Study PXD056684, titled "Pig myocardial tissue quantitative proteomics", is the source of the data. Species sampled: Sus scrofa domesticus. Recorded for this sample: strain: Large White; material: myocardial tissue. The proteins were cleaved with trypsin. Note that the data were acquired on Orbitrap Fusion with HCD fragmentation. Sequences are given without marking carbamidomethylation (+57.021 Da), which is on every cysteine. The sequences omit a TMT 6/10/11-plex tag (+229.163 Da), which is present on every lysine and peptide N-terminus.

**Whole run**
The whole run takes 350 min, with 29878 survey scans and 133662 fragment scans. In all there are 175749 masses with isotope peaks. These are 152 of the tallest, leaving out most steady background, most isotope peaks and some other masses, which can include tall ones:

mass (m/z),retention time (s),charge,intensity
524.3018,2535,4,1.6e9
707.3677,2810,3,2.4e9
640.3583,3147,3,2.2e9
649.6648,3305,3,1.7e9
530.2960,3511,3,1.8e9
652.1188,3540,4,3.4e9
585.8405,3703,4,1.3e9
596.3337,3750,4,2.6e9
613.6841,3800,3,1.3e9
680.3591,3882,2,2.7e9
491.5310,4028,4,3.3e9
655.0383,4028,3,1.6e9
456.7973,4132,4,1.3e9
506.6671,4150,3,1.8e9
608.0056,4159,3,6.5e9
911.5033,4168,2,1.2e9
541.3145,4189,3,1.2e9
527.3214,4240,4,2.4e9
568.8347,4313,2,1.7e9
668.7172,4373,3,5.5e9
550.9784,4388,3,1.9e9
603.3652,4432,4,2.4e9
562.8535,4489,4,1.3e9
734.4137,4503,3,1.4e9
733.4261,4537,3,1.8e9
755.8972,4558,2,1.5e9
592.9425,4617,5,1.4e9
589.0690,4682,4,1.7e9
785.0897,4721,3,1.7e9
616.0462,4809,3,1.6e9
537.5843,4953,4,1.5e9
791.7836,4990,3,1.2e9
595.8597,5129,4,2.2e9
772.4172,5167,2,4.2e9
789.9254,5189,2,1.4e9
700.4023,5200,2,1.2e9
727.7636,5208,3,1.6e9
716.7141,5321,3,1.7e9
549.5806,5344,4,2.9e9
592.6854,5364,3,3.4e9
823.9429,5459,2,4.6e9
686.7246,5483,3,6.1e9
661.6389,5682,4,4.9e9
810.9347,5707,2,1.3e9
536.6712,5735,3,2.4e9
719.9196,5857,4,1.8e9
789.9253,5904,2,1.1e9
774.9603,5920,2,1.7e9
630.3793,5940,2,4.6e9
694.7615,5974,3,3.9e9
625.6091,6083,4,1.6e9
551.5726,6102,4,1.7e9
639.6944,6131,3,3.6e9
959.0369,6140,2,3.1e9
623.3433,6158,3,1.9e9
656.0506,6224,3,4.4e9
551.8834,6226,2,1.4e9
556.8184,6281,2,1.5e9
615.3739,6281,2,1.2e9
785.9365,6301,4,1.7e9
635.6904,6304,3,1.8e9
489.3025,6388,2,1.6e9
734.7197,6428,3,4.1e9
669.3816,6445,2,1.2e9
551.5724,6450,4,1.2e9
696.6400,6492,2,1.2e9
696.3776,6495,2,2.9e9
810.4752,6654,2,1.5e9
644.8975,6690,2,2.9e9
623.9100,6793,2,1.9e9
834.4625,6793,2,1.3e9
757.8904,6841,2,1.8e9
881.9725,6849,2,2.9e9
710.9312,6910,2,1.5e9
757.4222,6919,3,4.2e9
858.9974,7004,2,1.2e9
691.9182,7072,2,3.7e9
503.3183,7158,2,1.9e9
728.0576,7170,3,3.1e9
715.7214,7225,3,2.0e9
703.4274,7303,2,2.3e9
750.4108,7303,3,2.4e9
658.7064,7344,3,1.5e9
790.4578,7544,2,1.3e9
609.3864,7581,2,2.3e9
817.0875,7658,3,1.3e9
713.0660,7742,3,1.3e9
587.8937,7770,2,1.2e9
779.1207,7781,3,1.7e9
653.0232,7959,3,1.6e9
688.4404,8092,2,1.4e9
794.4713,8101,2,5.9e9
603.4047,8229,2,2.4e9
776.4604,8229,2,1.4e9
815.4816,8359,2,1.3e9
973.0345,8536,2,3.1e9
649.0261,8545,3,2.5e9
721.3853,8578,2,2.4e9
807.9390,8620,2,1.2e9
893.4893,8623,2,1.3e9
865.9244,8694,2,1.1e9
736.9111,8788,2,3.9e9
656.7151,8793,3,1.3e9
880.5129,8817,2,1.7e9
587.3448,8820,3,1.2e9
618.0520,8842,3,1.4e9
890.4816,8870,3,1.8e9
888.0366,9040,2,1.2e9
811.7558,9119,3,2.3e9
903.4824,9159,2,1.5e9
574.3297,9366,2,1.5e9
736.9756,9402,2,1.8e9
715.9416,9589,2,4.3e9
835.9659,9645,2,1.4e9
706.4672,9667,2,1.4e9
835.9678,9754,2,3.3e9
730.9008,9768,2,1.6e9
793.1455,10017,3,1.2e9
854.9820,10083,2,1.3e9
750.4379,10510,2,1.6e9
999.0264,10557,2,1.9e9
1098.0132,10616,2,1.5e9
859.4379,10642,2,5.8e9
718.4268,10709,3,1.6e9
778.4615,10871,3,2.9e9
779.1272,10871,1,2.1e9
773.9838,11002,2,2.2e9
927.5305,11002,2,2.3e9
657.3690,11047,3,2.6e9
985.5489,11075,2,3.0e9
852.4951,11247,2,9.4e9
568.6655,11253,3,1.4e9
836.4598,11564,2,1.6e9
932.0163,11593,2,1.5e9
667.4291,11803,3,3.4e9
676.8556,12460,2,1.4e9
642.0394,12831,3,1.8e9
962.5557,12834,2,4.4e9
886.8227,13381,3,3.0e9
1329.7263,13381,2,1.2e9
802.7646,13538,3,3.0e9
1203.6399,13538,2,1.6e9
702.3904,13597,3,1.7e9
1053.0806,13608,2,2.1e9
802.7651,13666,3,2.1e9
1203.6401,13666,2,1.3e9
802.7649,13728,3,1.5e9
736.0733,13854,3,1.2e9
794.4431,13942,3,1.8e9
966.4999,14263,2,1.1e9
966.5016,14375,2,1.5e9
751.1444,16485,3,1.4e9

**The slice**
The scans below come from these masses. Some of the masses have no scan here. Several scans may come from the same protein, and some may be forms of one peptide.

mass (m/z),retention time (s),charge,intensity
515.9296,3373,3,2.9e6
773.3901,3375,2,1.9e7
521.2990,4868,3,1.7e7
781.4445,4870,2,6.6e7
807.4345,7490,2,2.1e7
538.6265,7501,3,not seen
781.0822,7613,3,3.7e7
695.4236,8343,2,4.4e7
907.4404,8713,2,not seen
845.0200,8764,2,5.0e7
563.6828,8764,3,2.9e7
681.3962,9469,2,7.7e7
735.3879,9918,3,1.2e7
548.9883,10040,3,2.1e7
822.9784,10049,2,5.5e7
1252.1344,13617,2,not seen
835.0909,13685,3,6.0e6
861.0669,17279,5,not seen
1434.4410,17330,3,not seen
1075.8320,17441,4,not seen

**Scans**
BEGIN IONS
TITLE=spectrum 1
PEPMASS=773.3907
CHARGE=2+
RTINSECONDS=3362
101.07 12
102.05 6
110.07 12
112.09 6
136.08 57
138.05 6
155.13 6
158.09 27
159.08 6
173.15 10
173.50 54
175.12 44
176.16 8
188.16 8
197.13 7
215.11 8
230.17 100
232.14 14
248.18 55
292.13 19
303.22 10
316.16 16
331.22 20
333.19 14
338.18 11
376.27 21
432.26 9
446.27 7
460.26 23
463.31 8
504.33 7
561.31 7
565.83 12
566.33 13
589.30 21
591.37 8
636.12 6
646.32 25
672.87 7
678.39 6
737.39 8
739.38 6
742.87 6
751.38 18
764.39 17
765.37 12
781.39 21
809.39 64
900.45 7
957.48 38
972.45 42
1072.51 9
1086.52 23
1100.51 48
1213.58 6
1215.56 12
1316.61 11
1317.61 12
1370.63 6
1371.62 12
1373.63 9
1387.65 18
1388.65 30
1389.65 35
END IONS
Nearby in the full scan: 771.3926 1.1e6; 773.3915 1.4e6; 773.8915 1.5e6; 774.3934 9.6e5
Annotated peaks: {"175.12": "y1", "232.14": "y2", "333.19": "y3", "446.27": "y4", "737.39": "y6", "900.45": "y7", "957.48": "y8", "1086.52": "y9", "1215.56": "y10", "331.22": "b1", "460.26": "b2", "589.30": "b3", "646.32": "b4", "809.39": "b5", "972.45": "b6", "1100.51": "b7", "1213.58": "b8", "158.09": "y1-17", "215.11": "y2-17", "316.16": "y3-17", "303.22": "a1", "432.26": "a2", "561.31": "a3", "781.39": "a5", "1072.51": "a7", "764.39": "precursor-18^2", "159.08": "internal TG", "292.13": "internal YQ", "101.07": "immonium Q", "102.05": "immonium E", "112.09": "immonium R-17", "136.08": "immonium Y", "230.17": "intact tag"}
ID: TEEGYYQITGR (prob. 0.99)

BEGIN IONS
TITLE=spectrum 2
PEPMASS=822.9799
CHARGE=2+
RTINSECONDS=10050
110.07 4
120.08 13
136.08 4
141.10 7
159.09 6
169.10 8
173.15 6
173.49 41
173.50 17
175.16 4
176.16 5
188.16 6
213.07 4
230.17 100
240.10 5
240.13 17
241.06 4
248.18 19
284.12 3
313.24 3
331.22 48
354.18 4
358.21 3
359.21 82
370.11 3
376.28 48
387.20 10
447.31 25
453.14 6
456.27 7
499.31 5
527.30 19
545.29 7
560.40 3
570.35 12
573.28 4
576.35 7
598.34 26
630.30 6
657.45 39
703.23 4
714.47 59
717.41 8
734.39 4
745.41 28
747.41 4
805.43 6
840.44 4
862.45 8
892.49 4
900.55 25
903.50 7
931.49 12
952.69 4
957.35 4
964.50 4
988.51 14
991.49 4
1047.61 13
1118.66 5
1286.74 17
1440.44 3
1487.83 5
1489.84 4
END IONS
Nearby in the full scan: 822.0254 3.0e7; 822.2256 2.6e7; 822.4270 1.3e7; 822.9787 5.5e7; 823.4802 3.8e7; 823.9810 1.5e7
Annotated peaks: {"376.28": "y1", "447.31": "y2", "560.40": "y3", "657.45": "y4", "714.47": "y5", "900.55": "y6", "1047.61": "y7", "1118.66": "y8", "1286.74": "y10", "359.21": "b1", "456.27": "b2", "527.30": "b3", "598.34": "b4", "745.41": "b5", "931.49": "b6", "988.51": "b7", "331.22": "a1", "499.31": "a3", "570.35": "a4", "717.41": "a5", "903.50": "a6", "141.10": "internal PA-28", "169.10": "internal PA", "240.13": "internal PAA", "387.20": "internal PAAF", "573.28": "internal PAAFW", "630.30": "internal PAAFWG", "120.08": "immonium F", "159.09": "immonium W", "230.17": "intact tag"}
ID: EPAAFWGPLAK (prob. 0.99)

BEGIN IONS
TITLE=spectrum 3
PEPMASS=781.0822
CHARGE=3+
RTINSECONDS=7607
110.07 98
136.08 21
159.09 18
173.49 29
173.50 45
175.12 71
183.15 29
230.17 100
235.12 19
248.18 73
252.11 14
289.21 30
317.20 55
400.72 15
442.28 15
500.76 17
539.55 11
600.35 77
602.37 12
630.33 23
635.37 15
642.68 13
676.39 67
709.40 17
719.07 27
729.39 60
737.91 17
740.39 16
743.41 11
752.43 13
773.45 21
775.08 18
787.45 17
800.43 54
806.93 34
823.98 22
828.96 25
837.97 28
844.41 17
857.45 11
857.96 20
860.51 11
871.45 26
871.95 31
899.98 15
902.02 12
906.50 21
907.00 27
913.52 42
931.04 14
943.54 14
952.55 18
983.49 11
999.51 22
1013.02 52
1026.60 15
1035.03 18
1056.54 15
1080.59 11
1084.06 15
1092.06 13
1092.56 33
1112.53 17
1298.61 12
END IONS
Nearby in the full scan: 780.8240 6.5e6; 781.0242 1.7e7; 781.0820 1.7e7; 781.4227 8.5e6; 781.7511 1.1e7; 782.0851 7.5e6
Annotated peaks: {"175.12": "y1", "600.35": "y6", "844.41": "y8", "500.76": "y9^2", "899.98": "y16^2", "1013.02": "y18^2", "317.20": "b1", "630.33": "b4", "729.39": "b5", "800.43": "b6", "913.52": "b7", "1026.60": "b8", "806.93": "b12^2", "871.45": "b13^2", "1084.06": "b18^2", "983.49": "y9-17", "1112.53": "y10-17", "1298.61": "y11-17", "289.21": "a1", "775.08": "precursor-18^3", "159.09": "immonium W", "230.17": "intact tag", "871.95": "b13^2 isotope"}
ID: SPESVALIWERDEPGTAVR (prob. 0.99)

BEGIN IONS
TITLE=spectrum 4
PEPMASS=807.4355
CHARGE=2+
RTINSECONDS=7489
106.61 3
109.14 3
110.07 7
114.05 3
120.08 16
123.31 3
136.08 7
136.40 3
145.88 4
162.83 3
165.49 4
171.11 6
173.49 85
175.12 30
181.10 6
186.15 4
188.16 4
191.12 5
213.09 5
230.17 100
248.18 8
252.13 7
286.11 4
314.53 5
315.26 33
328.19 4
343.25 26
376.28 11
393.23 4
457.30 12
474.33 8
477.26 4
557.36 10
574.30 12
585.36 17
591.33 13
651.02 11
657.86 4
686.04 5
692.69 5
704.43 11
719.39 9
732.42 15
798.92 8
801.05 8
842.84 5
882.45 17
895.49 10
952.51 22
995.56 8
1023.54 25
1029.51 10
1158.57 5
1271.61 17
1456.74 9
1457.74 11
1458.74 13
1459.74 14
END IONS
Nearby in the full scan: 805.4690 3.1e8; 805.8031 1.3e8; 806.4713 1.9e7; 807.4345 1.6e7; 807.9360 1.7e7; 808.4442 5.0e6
Annotated peaks: {"175.12": "y1", "393.23": "y3", "591.33": "y5", "719.39": "y7", "882.45": "y8", "1029.51": "y9", "1271.61": "y11", "343.25": "b1", "457.30": "b2", "585.36": "b3", "732.42": "b4", "895.49": "b5", "952.51": "b6", "1023.54": "b7", "574.30": "y5-17", "315.26": "a1", "557.36": "a3", "704.43": "a4", "995.56": "a7", "798.92": "precursor-17^2", "120.08": "immonium F", "136.08": "immonium Y", "230.17": "intact tag"}
ID: INQFYGAPTAFR (prob. 0.99)

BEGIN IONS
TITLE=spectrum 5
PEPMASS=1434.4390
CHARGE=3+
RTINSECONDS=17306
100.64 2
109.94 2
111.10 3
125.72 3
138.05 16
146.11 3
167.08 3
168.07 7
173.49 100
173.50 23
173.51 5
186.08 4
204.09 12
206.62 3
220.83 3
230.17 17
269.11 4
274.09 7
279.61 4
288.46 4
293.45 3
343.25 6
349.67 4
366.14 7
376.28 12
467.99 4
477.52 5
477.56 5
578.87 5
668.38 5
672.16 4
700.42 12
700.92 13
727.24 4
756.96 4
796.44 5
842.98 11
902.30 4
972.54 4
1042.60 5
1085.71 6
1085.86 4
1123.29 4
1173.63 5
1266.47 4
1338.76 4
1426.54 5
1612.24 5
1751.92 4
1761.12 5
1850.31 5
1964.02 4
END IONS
Annotated peaks: {"376.28": "y1", "668.38": "y3", "796.44": "y4", "1085.71": "b6", "578.87": "b7^2", "700.42": "b9^2", "756.96": "b10^2", "842.98": "b12^2", "1042.60": "b16-17^2", "230.17": "intact tag", "700.92": "b9^2 isotope"}
ID: KIVTGQAQDLGDTTTLEDPSVISEILSAYQEYK via the M+1 peak (prob. 0.90)

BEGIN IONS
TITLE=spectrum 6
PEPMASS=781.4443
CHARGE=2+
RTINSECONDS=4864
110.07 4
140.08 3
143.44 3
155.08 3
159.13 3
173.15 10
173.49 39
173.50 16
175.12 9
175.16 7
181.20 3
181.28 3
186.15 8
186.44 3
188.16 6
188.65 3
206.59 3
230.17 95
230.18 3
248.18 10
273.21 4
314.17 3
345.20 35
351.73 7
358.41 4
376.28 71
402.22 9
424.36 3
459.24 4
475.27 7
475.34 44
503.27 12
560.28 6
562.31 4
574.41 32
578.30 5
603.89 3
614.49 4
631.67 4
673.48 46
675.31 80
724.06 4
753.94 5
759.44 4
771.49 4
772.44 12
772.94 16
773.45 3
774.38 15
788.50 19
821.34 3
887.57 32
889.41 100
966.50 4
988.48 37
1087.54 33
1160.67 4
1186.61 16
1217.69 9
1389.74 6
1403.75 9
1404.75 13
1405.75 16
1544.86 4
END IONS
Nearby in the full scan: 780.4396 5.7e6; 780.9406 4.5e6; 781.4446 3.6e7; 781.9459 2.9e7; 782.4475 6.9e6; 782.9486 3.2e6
Annotated peaks: {"376.28": "y1", "475.34": "y2", "574.41": "y3", "673.48": "y4", "788.50": "y5", "887.57": "y6", "1160.67": "y9", "1217.69": "y10", "345.20": "b1", "402.22": "b2", "503.27": "b3", "560.28": "b4", "675.31": "b5", "774.38": "b6", "889.41": "b7", "988.48": "b8", "1087.54": "b9", "1186.61": "b10", "475.27": "a3", "772.44": "precursor-18^2", "314.17": "internal VDV", "230.17": "intact tag", "772.94": "precursor-18^2 isotope"}
ID: DGTGDVDVVVK (prob. 0.99)

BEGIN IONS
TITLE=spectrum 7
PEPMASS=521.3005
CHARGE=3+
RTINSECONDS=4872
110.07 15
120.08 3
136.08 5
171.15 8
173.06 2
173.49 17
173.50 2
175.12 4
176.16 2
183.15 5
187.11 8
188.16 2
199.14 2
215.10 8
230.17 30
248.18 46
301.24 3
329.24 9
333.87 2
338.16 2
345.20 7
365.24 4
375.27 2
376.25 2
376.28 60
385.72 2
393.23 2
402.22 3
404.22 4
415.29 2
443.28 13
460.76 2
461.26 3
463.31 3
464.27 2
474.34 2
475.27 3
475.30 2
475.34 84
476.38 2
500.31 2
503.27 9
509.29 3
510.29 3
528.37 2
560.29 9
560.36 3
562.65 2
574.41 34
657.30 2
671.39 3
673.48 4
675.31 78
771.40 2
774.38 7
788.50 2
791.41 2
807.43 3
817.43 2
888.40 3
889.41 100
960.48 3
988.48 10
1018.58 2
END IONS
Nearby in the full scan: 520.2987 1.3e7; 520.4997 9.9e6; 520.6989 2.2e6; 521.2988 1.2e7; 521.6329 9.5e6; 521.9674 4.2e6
The same neutral mass as scan 6, in a different charge state and at about the same time. Recurring here: that scan's b6, b7, b8, y1, y2, y3, y4 and y5.
Annotated peaks: {"376.28": "y1", "475.34": "y2", "574.41": "y3", "673.48": "y4", "788.50": "y5", "345.20": "b1", "402.22": "b2", "503.27": "b3", "560.29": "b4", "675.31": "b5", "774.38": "b6", "889.41": "b7", "988.48": "b8", "657.30": "b5-18", "475.27": "a3", "960.48": "a8", "171.15": "internal VV-28", "173.06": "internal GD", "187.11": "internal DV-28", "199.14": "internal VV", "215.10": "internal DV", "230.17": "intact tag"}
ID: DGTGDVDVVVK (prob. 0.99)

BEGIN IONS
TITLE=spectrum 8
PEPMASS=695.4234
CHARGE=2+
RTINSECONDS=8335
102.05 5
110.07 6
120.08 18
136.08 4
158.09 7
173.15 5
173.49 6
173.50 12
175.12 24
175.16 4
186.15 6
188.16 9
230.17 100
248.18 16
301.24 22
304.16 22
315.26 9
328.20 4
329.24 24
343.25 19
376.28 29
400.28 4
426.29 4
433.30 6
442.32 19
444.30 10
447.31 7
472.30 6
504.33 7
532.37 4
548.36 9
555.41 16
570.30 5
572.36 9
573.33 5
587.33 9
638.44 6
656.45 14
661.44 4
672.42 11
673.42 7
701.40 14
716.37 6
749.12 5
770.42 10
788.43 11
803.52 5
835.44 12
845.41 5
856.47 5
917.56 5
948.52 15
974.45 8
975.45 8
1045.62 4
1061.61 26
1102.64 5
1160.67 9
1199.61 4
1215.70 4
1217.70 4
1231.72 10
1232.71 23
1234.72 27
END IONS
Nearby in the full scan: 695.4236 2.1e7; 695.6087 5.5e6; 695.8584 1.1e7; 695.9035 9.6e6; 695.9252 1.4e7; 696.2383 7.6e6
Annotated peaks: {"175.12": "y1", "587.33": "y5", "835.44": "y7", "948.52": "y8", "1061.61": "y9", "329.24": "b1", "442.32": "b2", "555.41": "b3", "656.45": "b4", "803.52": "b5", "917.56": "b6", "1045.62": "b7", "1102.64": "b8", "158.09": "y1-17", "328.20": "y3-17", "570.30": "y5-17", "638.44": "b4-18", "301.24": "a1", "120.08": "immonium F", "230.17": "intact tag"}
ID: VLITFNQGLR (prob. 0.99)

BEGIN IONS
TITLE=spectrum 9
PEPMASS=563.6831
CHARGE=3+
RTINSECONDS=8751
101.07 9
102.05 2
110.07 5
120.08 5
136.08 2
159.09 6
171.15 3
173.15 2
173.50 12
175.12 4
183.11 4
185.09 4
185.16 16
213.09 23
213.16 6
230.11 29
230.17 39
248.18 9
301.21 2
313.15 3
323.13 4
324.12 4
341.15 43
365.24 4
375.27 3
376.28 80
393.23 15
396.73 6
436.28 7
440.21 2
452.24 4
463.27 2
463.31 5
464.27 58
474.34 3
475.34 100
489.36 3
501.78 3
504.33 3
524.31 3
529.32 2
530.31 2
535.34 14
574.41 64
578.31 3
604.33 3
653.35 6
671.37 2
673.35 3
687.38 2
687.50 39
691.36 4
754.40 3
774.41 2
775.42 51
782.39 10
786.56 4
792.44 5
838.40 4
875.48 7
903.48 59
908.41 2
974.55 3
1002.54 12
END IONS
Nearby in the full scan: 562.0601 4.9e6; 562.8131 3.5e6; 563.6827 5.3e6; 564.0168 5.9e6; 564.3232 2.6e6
Annotated peaks: {"376.28": "y1", "475.34": "y2", "574.41": "y3", "687.50": "y4", "786.56": "y5", "393.23": "b1", "464.27": "b2", "775.42": "b5", "903.48": "b6", "1002.54": "b7", "365.24": "a1", "436.28": "a2", "535.34": "a3", "875.48": "a6", "974.55": "a7", "185.09": "internal PD-28", "185.16": "internal VL-28", "213.09": "internal PD", "213.16": "internal VL", "341.15": "internal PDQ", "440.21": "internal VPDQ", "101.07": "immonium Q", "136.08": "immonium Y", "230.17": "intact tag"}
ID: YAVPDQVLVVK (prob. 0.99)

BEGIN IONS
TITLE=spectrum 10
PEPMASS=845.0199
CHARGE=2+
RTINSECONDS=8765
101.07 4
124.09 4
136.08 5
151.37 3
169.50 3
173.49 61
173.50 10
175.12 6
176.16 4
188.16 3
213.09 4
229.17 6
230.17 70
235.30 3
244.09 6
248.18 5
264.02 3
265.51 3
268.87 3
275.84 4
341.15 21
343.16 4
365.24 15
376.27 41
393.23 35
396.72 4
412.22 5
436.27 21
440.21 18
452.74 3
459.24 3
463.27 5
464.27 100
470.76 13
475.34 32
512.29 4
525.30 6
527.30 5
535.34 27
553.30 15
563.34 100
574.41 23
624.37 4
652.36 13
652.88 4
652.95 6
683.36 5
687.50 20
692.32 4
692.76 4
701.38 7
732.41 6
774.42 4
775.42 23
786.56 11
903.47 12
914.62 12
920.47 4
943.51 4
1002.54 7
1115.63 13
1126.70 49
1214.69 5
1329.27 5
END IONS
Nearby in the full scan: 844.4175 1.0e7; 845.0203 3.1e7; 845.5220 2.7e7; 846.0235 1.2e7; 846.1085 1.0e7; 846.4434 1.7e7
The same neutral mass as scan 9, at another charge and at about the same time. The peaks in common include scan 9's b5, b6, b7, y1, y2, y3, y4 and y5.
Annotated peaks: {"376.27": "y1", "475.34": "y2", "574.41": "y3", "687.50": "y4", "786.56": "y5", "914.62": "y6", "1126.70": "y8", "393.23": "b1", "464.27": "b2", "563.34": "b3", "775.42": "b5", "903.47": "b6", "1002.54": "b7", "1115.63": "b8", "1214.69": "b9", "365.24": "a1", "436.27": "a2", "535.34": "a3", "213.09": "internal PD", "244.09": "internal DQ", "341.15": "internal PDQ", "343.16": "internal DQV", "440.21": "internal VPDQ", "553.30": "internal PDQVL", "652.36": "internal PDQVLV", "101.07": "immonium Q", "136.08": "immonium Y", "230.17": "intact tag"}
ID: YAVPDQVLVVK (prob. 0.99)

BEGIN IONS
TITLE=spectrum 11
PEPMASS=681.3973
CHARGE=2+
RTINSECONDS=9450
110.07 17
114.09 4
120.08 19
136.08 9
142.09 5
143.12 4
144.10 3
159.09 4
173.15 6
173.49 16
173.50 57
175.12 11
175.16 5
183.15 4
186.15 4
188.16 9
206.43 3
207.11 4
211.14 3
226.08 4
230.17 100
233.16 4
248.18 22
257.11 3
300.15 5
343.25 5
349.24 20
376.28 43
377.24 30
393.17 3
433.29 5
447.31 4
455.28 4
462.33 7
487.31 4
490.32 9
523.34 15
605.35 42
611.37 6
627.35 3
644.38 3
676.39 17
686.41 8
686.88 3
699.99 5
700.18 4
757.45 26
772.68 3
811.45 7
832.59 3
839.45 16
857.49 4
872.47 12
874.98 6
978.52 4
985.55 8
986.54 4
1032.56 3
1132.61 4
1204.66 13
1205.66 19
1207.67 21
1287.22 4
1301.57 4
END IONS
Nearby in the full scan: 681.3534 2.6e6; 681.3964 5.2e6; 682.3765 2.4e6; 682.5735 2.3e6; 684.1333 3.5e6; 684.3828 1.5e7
Annotated peaks: {"376.28": "y1", "523.34": "y2", "686.41": "y3", "757.45": "y4", "872.47": "y5", "985.55": "y6", "377.24": "b1", "490.32": "b2", "605.35": "b3", "676.39": "b4", "839.45": "b5", "349.24": "a1", "462.33": "a2", "811.45": "a5", "300.15": "internal IDA", "120.08": "immonium F", "136.08": "immonium Y", "230.17": "intact tag"}
ID: FIDAYFK (prob. 0.99)

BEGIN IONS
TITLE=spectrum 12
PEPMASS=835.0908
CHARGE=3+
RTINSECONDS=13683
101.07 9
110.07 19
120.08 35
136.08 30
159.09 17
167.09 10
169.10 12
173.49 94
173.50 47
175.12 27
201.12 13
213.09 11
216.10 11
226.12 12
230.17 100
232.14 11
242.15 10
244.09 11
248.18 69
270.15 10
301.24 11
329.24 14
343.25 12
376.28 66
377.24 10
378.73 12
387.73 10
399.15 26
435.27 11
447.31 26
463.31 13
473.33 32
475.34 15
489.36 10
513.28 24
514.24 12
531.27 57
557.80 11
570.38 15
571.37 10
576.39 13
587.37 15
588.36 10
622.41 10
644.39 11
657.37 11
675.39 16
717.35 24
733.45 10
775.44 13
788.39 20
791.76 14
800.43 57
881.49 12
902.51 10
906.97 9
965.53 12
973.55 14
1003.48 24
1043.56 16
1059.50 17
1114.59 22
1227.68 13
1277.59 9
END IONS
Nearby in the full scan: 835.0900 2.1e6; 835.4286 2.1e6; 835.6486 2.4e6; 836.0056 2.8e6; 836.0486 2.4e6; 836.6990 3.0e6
Annotated peaks: {"175.12": "y1", "531.27": "y5", "717.35": "y6", "788.39": "y7", "1003.48": "y9", "329.24": "b1", "571.37": "b3", "800.43": "b6", "1043.56": "b9", "1114.59": "b10", "1227.68": "b11", "514.24": "y5-17", "881.49": "b7-18", "301.24": "a1", "216.10": "internal SGA", "242.15": "internal GAL", "244.09": "internal EGG", "101.07": "immonium Q", "159.09": "immonium W", "230.17": "intact tag"}
ID: VLEGGDVSGALCLSQAWPGMAR (prob. 0.99)

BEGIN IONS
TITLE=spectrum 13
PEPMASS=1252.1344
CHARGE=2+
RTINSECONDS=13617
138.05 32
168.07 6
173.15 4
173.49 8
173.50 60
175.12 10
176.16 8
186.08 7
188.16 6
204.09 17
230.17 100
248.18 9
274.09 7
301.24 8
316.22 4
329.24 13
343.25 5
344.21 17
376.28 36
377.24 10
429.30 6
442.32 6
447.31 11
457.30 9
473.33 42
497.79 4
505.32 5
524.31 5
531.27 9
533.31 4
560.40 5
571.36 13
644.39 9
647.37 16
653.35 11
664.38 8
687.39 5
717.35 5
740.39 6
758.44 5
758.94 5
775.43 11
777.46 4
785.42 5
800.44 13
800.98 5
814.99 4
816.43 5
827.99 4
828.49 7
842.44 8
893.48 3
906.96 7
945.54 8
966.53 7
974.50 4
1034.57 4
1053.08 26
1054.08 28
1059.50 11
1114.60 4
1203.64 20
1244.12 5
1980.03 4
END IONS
The same neutral mass as scan 12, in a different charge state. Recurring here: scan 12's b1, b3, b6, b10, y1, y5 and y6.
Annotated peaks: {"175.12": "y1", "531.27": "y5", "717.35": "y6", "329.24": "b1", "442.32": "b2", "571.36": "b3", "800.44": "b6", "1114.60": "b10", "301.24": "a1", "230.17": "intact tag"}
ID: VLEGGDVSGALCLSQAWPGMAR (prob. 0.90)

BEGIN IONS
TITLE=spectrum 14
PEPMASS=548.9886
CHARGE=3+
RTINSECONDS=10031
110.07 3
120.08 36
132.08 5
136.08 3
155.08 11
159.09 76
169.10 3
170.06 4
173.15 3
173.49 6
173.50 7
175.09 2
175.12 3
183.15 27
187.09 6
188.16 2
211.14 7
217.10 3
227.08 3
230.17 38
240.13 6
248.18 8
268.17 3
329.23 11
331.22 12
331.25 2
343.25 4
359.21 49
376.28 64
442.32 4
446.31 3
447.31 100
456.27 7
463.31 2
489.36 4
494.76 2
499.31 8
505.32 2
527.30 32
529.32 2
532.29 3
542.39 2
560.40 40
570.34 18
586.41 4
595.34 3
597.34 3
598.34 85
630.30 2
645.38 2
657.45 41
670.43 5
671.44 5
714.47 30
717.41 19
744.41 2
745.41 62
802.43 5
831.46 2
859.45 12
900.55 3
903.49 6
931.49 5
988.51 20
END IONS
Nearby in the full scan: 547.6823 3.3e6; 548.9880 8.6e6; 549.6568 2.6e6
The same neutral mass as scan 2, at another charge and at about the same time. Recurring here: scan 2's b6, b7, y1, y2, y3, y4, y5 and y6.
Annotated peaks: {"376.28": "y1", "447.31": "y2", "560.40": "y3", "657.45": "y4", "329.23": "y4^2", "714.47": "y5", "900.55": "y6", "359.21": "b1", "456.27": "b2", "527.30": "b3", "598.34": "b4", "745.41": "b5", "931.49": "b6", "988.51": "b7", "331.22": "a1", "499.31": "a3", "570.34": "a4", "717.41": "a5", "903.49": "a6", "155.08": "internal GP", "169.10": "internal PA", "183.15": "internal PL-28", "211.14": "internal PL", "240.13": "internal PAA", "268.17": "internal GPL", "630.30": "internal PAAFWG", "120.08": "immonium F", "159.09": "immonium W", "230.17": "intact tag"}
ID: EPAAFWGPLAK (prob. 0.99)

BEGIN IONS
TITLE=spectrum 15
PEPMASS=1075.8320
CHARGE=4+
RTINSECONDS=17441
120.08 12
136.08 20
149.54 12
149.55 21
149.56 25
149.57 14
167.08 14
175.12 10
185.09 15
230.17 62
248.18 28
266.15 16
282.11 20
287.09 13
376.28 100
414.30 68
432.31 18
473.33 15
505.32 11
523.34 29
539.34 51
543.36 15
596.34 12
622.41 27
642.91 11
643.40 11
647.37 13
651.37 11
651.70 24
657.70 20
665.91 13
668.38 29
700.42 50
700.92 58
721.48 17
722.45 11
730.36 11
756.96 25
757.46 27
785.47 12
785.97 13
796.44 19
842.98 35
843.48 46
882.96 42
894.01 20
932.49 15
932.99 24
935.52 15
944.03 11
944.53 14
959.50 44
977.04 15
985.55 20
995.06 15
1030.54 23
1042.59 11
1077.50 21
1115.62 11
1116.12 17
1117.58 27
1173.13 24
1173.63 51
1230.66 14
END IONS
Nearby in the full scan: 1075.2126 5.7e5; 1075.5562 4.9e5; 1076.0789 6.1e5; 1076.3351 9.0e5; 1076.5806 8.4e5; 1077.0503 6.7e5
Annotated peaks: {"376.28": "y1", "539.34": "y2", "668.38": "y3", "796.44": "y4", "959.50": "y5", "1030.54": "y6", "1117.58": "y7", "1230.66": "y8", "543.36": "b6^2", "642.91": "b8^2", "700.42": "b9^2", "756.96": "b10^2", "785.47": "b11^2", "842.98": "b12^2", "944.03": "b14^2", "1115.62": "b17^2", "1173.13": "b18^2", "935.52": "b14-17^2", "985.55": "b15-18^2", "1042.59": "b16-17^2", "136.08": "immonium Y", "230.17": "intact tag", "643.40": "b8^2 isotope", "700.92": "b9^2 isotope", "757.46": "b10^2 isotope", "785.97": "b11^2 isotope", "843.48": "b12^2 isotope", "944.53": "b14^2 isotope", "1116.12": "b17^2 isotope", "1173.63": "b18^2 isotope"}
ID: KIVTGQAQDLGDTTTLEDPSVISEILSAYQEYK (prob. 0.99)

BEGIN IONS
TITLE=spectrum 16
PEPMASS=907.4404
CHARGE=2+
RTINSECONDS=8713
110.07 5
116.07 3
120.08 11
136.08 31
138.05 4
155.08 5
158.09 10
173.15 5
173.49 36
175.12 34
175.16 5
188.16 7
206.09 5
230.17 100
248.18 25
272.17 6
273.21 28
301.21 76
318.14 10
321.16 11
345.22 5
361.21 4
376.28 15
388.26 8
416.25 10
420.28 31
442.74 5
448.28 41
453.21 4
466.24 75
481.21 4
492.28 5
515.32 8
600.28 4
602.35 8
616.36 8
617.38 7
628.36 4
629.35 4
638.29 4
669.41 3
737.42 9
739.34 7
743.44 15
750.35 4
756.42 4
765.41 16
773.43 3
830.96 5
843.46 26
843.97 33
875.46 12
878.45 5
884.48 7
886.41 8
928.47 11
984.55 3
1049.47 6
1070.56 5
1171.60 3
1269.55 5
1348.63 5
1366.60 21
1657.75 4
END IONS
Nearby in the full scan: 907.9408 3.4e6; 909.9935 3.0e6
Annotated peaks: {"175.12": "y1", "466.24": "y4", "638.29": "y6", "739.34": "y7", "886.41": "y8", "1049.47": "y9", "1269.55": "y11", "1366.60": "y12", "301.21": "b1", "448.28": "b2", "602.35": "b4", "765.41": "b5", "928.47": "b6", "1348.63": "b10", "158.09": "y1-17", "321.16": "y2-17", "273.21": "a1", "420.28": "a2", "737.42": "a5", "155.08": "internal PG", "318.14": "internal PGY", "481.21": "internal PGYY", "120.08": "immonium F", "136.08": "immonium Y", "230.17": "intact tag"}
ID: AFPGYYFTGDGAYR (prob. 0.99)

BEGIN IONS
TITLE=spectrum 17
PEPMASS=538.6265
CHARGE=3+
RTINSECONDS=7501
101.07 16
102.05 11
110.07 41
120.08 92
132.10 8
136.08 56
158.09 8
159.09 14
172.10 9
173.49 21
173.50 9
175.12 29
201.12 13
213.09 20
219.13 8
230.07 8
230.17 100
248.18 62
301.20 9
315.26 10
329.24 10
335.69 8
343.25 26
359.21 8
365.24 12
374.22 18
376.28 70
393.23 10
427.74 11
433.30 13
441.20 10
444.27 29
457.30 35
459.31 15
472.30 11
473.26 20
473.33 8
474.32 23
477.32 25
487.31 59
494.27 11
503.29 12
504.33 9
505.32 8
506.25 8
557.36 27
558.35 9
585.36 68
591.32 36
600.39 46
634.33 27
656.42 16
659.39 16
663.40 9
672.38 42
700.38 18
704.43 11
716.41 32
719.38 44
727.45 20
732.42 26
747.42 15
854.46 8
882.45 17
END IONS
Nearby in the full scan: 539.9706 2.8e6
Same neutral mass as scan 4, at another charge and at about the same time. Recurring here: scan 4's b2, b3, b4, y1, y3, y5, y7 and y8.
Annotated peaks: {"175.12": "y1", "393.23": "y3", "494.27": "y4", "591.32": "y5", "719.38": "y7", "882.45": "y8", "343.25": "b1", "457.30": "b2", "585.36": "b3", "732.42": "b4", "158.09": "y1-17", "315.26": "a1", "557.36": "a3", "704.43": "a4", "101.07": "immonium Q", "120.08": "immonium F", "136.08": "immonium Y", "230.17": "intact tag"}
ID: INQFYGAPTAFR (prob. 0.99)

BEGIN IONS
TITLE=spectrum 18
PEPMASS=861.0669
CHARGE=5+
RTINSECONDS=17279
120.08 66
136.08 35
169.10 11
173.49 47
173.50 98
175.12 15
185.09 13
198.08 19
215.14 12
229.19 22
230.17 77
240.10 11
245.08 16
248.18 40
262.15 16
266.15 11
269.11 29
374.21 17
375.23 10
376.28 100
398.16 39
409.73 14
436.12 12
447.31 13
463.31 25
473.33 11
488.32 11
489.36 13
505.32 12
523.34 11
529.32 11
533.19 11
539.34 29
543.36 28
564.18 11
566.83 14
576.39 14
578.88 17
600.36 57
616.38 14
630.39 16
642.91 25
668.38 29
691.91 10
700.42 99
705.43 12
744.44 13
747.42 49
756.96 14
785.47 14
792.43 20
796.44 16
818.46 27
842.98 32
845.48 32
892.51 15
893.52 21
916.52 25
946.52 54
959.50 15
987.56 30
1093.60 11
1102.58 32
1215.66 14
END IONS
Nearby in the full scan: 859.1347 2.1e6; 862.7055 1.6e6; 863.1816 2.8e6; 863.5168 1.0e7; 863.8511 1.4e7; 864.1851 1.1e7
Annotated peaks: {"376.28": "y1", "539.34": "y2", "668.38": "y3", "796.44": "y4", "959.50": "y5", "543.36": "b6^2", "578.88": "b7^2", "642.91": "b8^2", "700.42": "b9^2", "756.96": "b10^2", "785.47": "b11^2", "842.98": "b12^2", "893.52": "b13^2", "691.91": "b9-17^2", "136.08": "immonium Y", "230.17": "intact tag"}
ID: KIVTGQAQDLGDTTTLEDPSVISEILSAYQEYK via the M+1 peak (prob. 0.90)

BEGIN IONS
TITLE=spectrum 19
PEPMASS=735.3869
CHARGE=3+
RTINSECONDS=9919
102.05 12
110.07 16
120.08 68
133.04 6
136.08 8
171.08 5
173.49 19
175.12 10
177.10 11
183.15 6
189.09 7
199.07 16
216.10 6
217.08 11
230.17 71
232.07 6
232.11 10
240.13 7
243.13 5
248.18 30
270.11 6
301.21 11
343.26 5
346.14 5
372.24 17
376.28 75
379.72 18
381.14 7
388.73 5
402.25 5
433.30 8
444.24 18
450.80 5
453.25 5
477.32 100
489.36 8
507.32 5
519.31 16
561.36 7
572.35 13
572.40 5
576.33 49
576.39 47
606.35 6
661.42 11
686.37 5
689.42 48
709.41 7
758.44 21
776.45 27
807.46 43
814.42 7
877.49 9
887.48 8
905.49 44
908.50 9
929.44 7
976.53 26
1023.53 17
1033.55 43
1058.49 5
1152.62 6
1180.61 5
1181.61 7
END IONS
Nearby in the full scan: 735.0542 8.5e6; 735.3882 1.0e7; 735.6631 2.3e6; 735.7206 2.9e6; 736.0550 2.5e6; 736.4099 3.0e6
Annotated peaks: no assignments
ID: none found
Several fragments fit a peptide of similar m/z: AAFGLSEAGFNTACVTK, charge 3, m/z 734.72; its peaks: b2 372.24, y1 376.28, y2 477.32, b3 519.31, b4 576.33, y3 576.39, b5 689.42, b6 776.45, y5 807.46, b7 905.49, y6 908.50, b8 976.53, b9 1033.55, b10 1180.61

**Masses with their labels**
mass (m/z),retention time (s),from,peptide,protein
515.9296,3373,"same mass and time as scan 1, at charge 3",TEEGYYQITGR,Acetyl-coenzyme A synthetase (A0A480WRN0)
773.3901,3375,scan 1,TEEGYYQITGR,Acetyl-coenzyme A synthetase (A0A480WRN0)
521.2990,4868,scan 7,DGTGDVDVVVK,Acetyl-coenzyme A synthetase (A0A480WRN0)
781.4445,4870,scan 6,DGTGDVDVVVK,Acetyl-coenzyme A synthetase (A0A480WRN0)
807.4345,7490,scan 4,INQFYGAPTAFR,Acetyl-coenzyme A synthetase (A0A480WRN0)
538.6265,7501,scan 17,INQFYGAPTAFR,Acetyl-coenzyme A synthetase (A0A480WRN0)
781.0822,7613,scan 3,SPESVALIWERDEPGTAVR,Acetyl-coenzyme A synthetase (A0A480WRN0)
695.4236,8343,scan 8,VLITFNQGLR,Acetyl-coenzyme A synthetase (A0A480WRN0)
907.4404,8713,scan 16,AFPGYYFTGDGAYR,Acetyl-coenzyme A synthetase (A0A480WRN0)
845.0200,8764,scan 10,YAVPDQVLVVK,Acetyl-coenzyme A synthetase (A0A480WRN0)
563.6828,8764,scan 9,YAVPDQVLVVK,Acetyl-coenzyme A synthetase (A0A480WRN0)
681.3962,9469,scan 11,FIDAYFK,Acetyl-coenzyme A synthetase (A0A480WRN0)
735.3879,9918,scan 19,unlabelled,-
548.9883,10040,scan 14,EPAAFWGPLAK,Acetyl-coenzyme A synthetase (A0A480WRN0)
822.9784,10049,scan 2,EPAAFWGPLAK,Acetyl-coenzyme A synthetase (A0A480WRN0)
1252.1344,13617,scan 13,VLEGGDVSGALCLSQAWPGMAR,Acetyl-coenzyme A synthetase (A0A480WRN0)
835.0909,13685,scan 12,VLEGGDVSGALCLSQAWPGMAR,Acetyl-coenzyme A synthetase (A0A480WRN0)
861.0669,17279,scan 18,KIVTGQAQDLGDTTTLEDPSVISEILSAYQEYK via the M+1 peak,Acetyl-coenzyme A synthetase (A0A480WRN0)
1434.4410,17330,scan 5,KIVTGQAQDLGDTTTLEDPSVISEILSAYQEYK via the M+1 peak,Acetyl-coenzyme A synthetase (A0A480WRN0)
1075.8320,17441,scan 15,KIVTGQAQDLGDTTTLEDPSVISEILSAYQEYK,Acetyl-coenzyme A synthetase (A0A480WRN0)

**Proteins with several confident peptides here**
- Scans 1, 2, 3, 4, 5, 6, 7, 8, 9, 10, 11, 12, 13, 14, 15, 16, 17 and 18: 11 peptides of Acetyl-coenzyme A synthetase (A0A480WRN0). These scans cover residues 52-62, 106-124, 199-208, 365-376, 471-492, 501-532, 584-594, 607-617 and 634-666 of its 672 residues.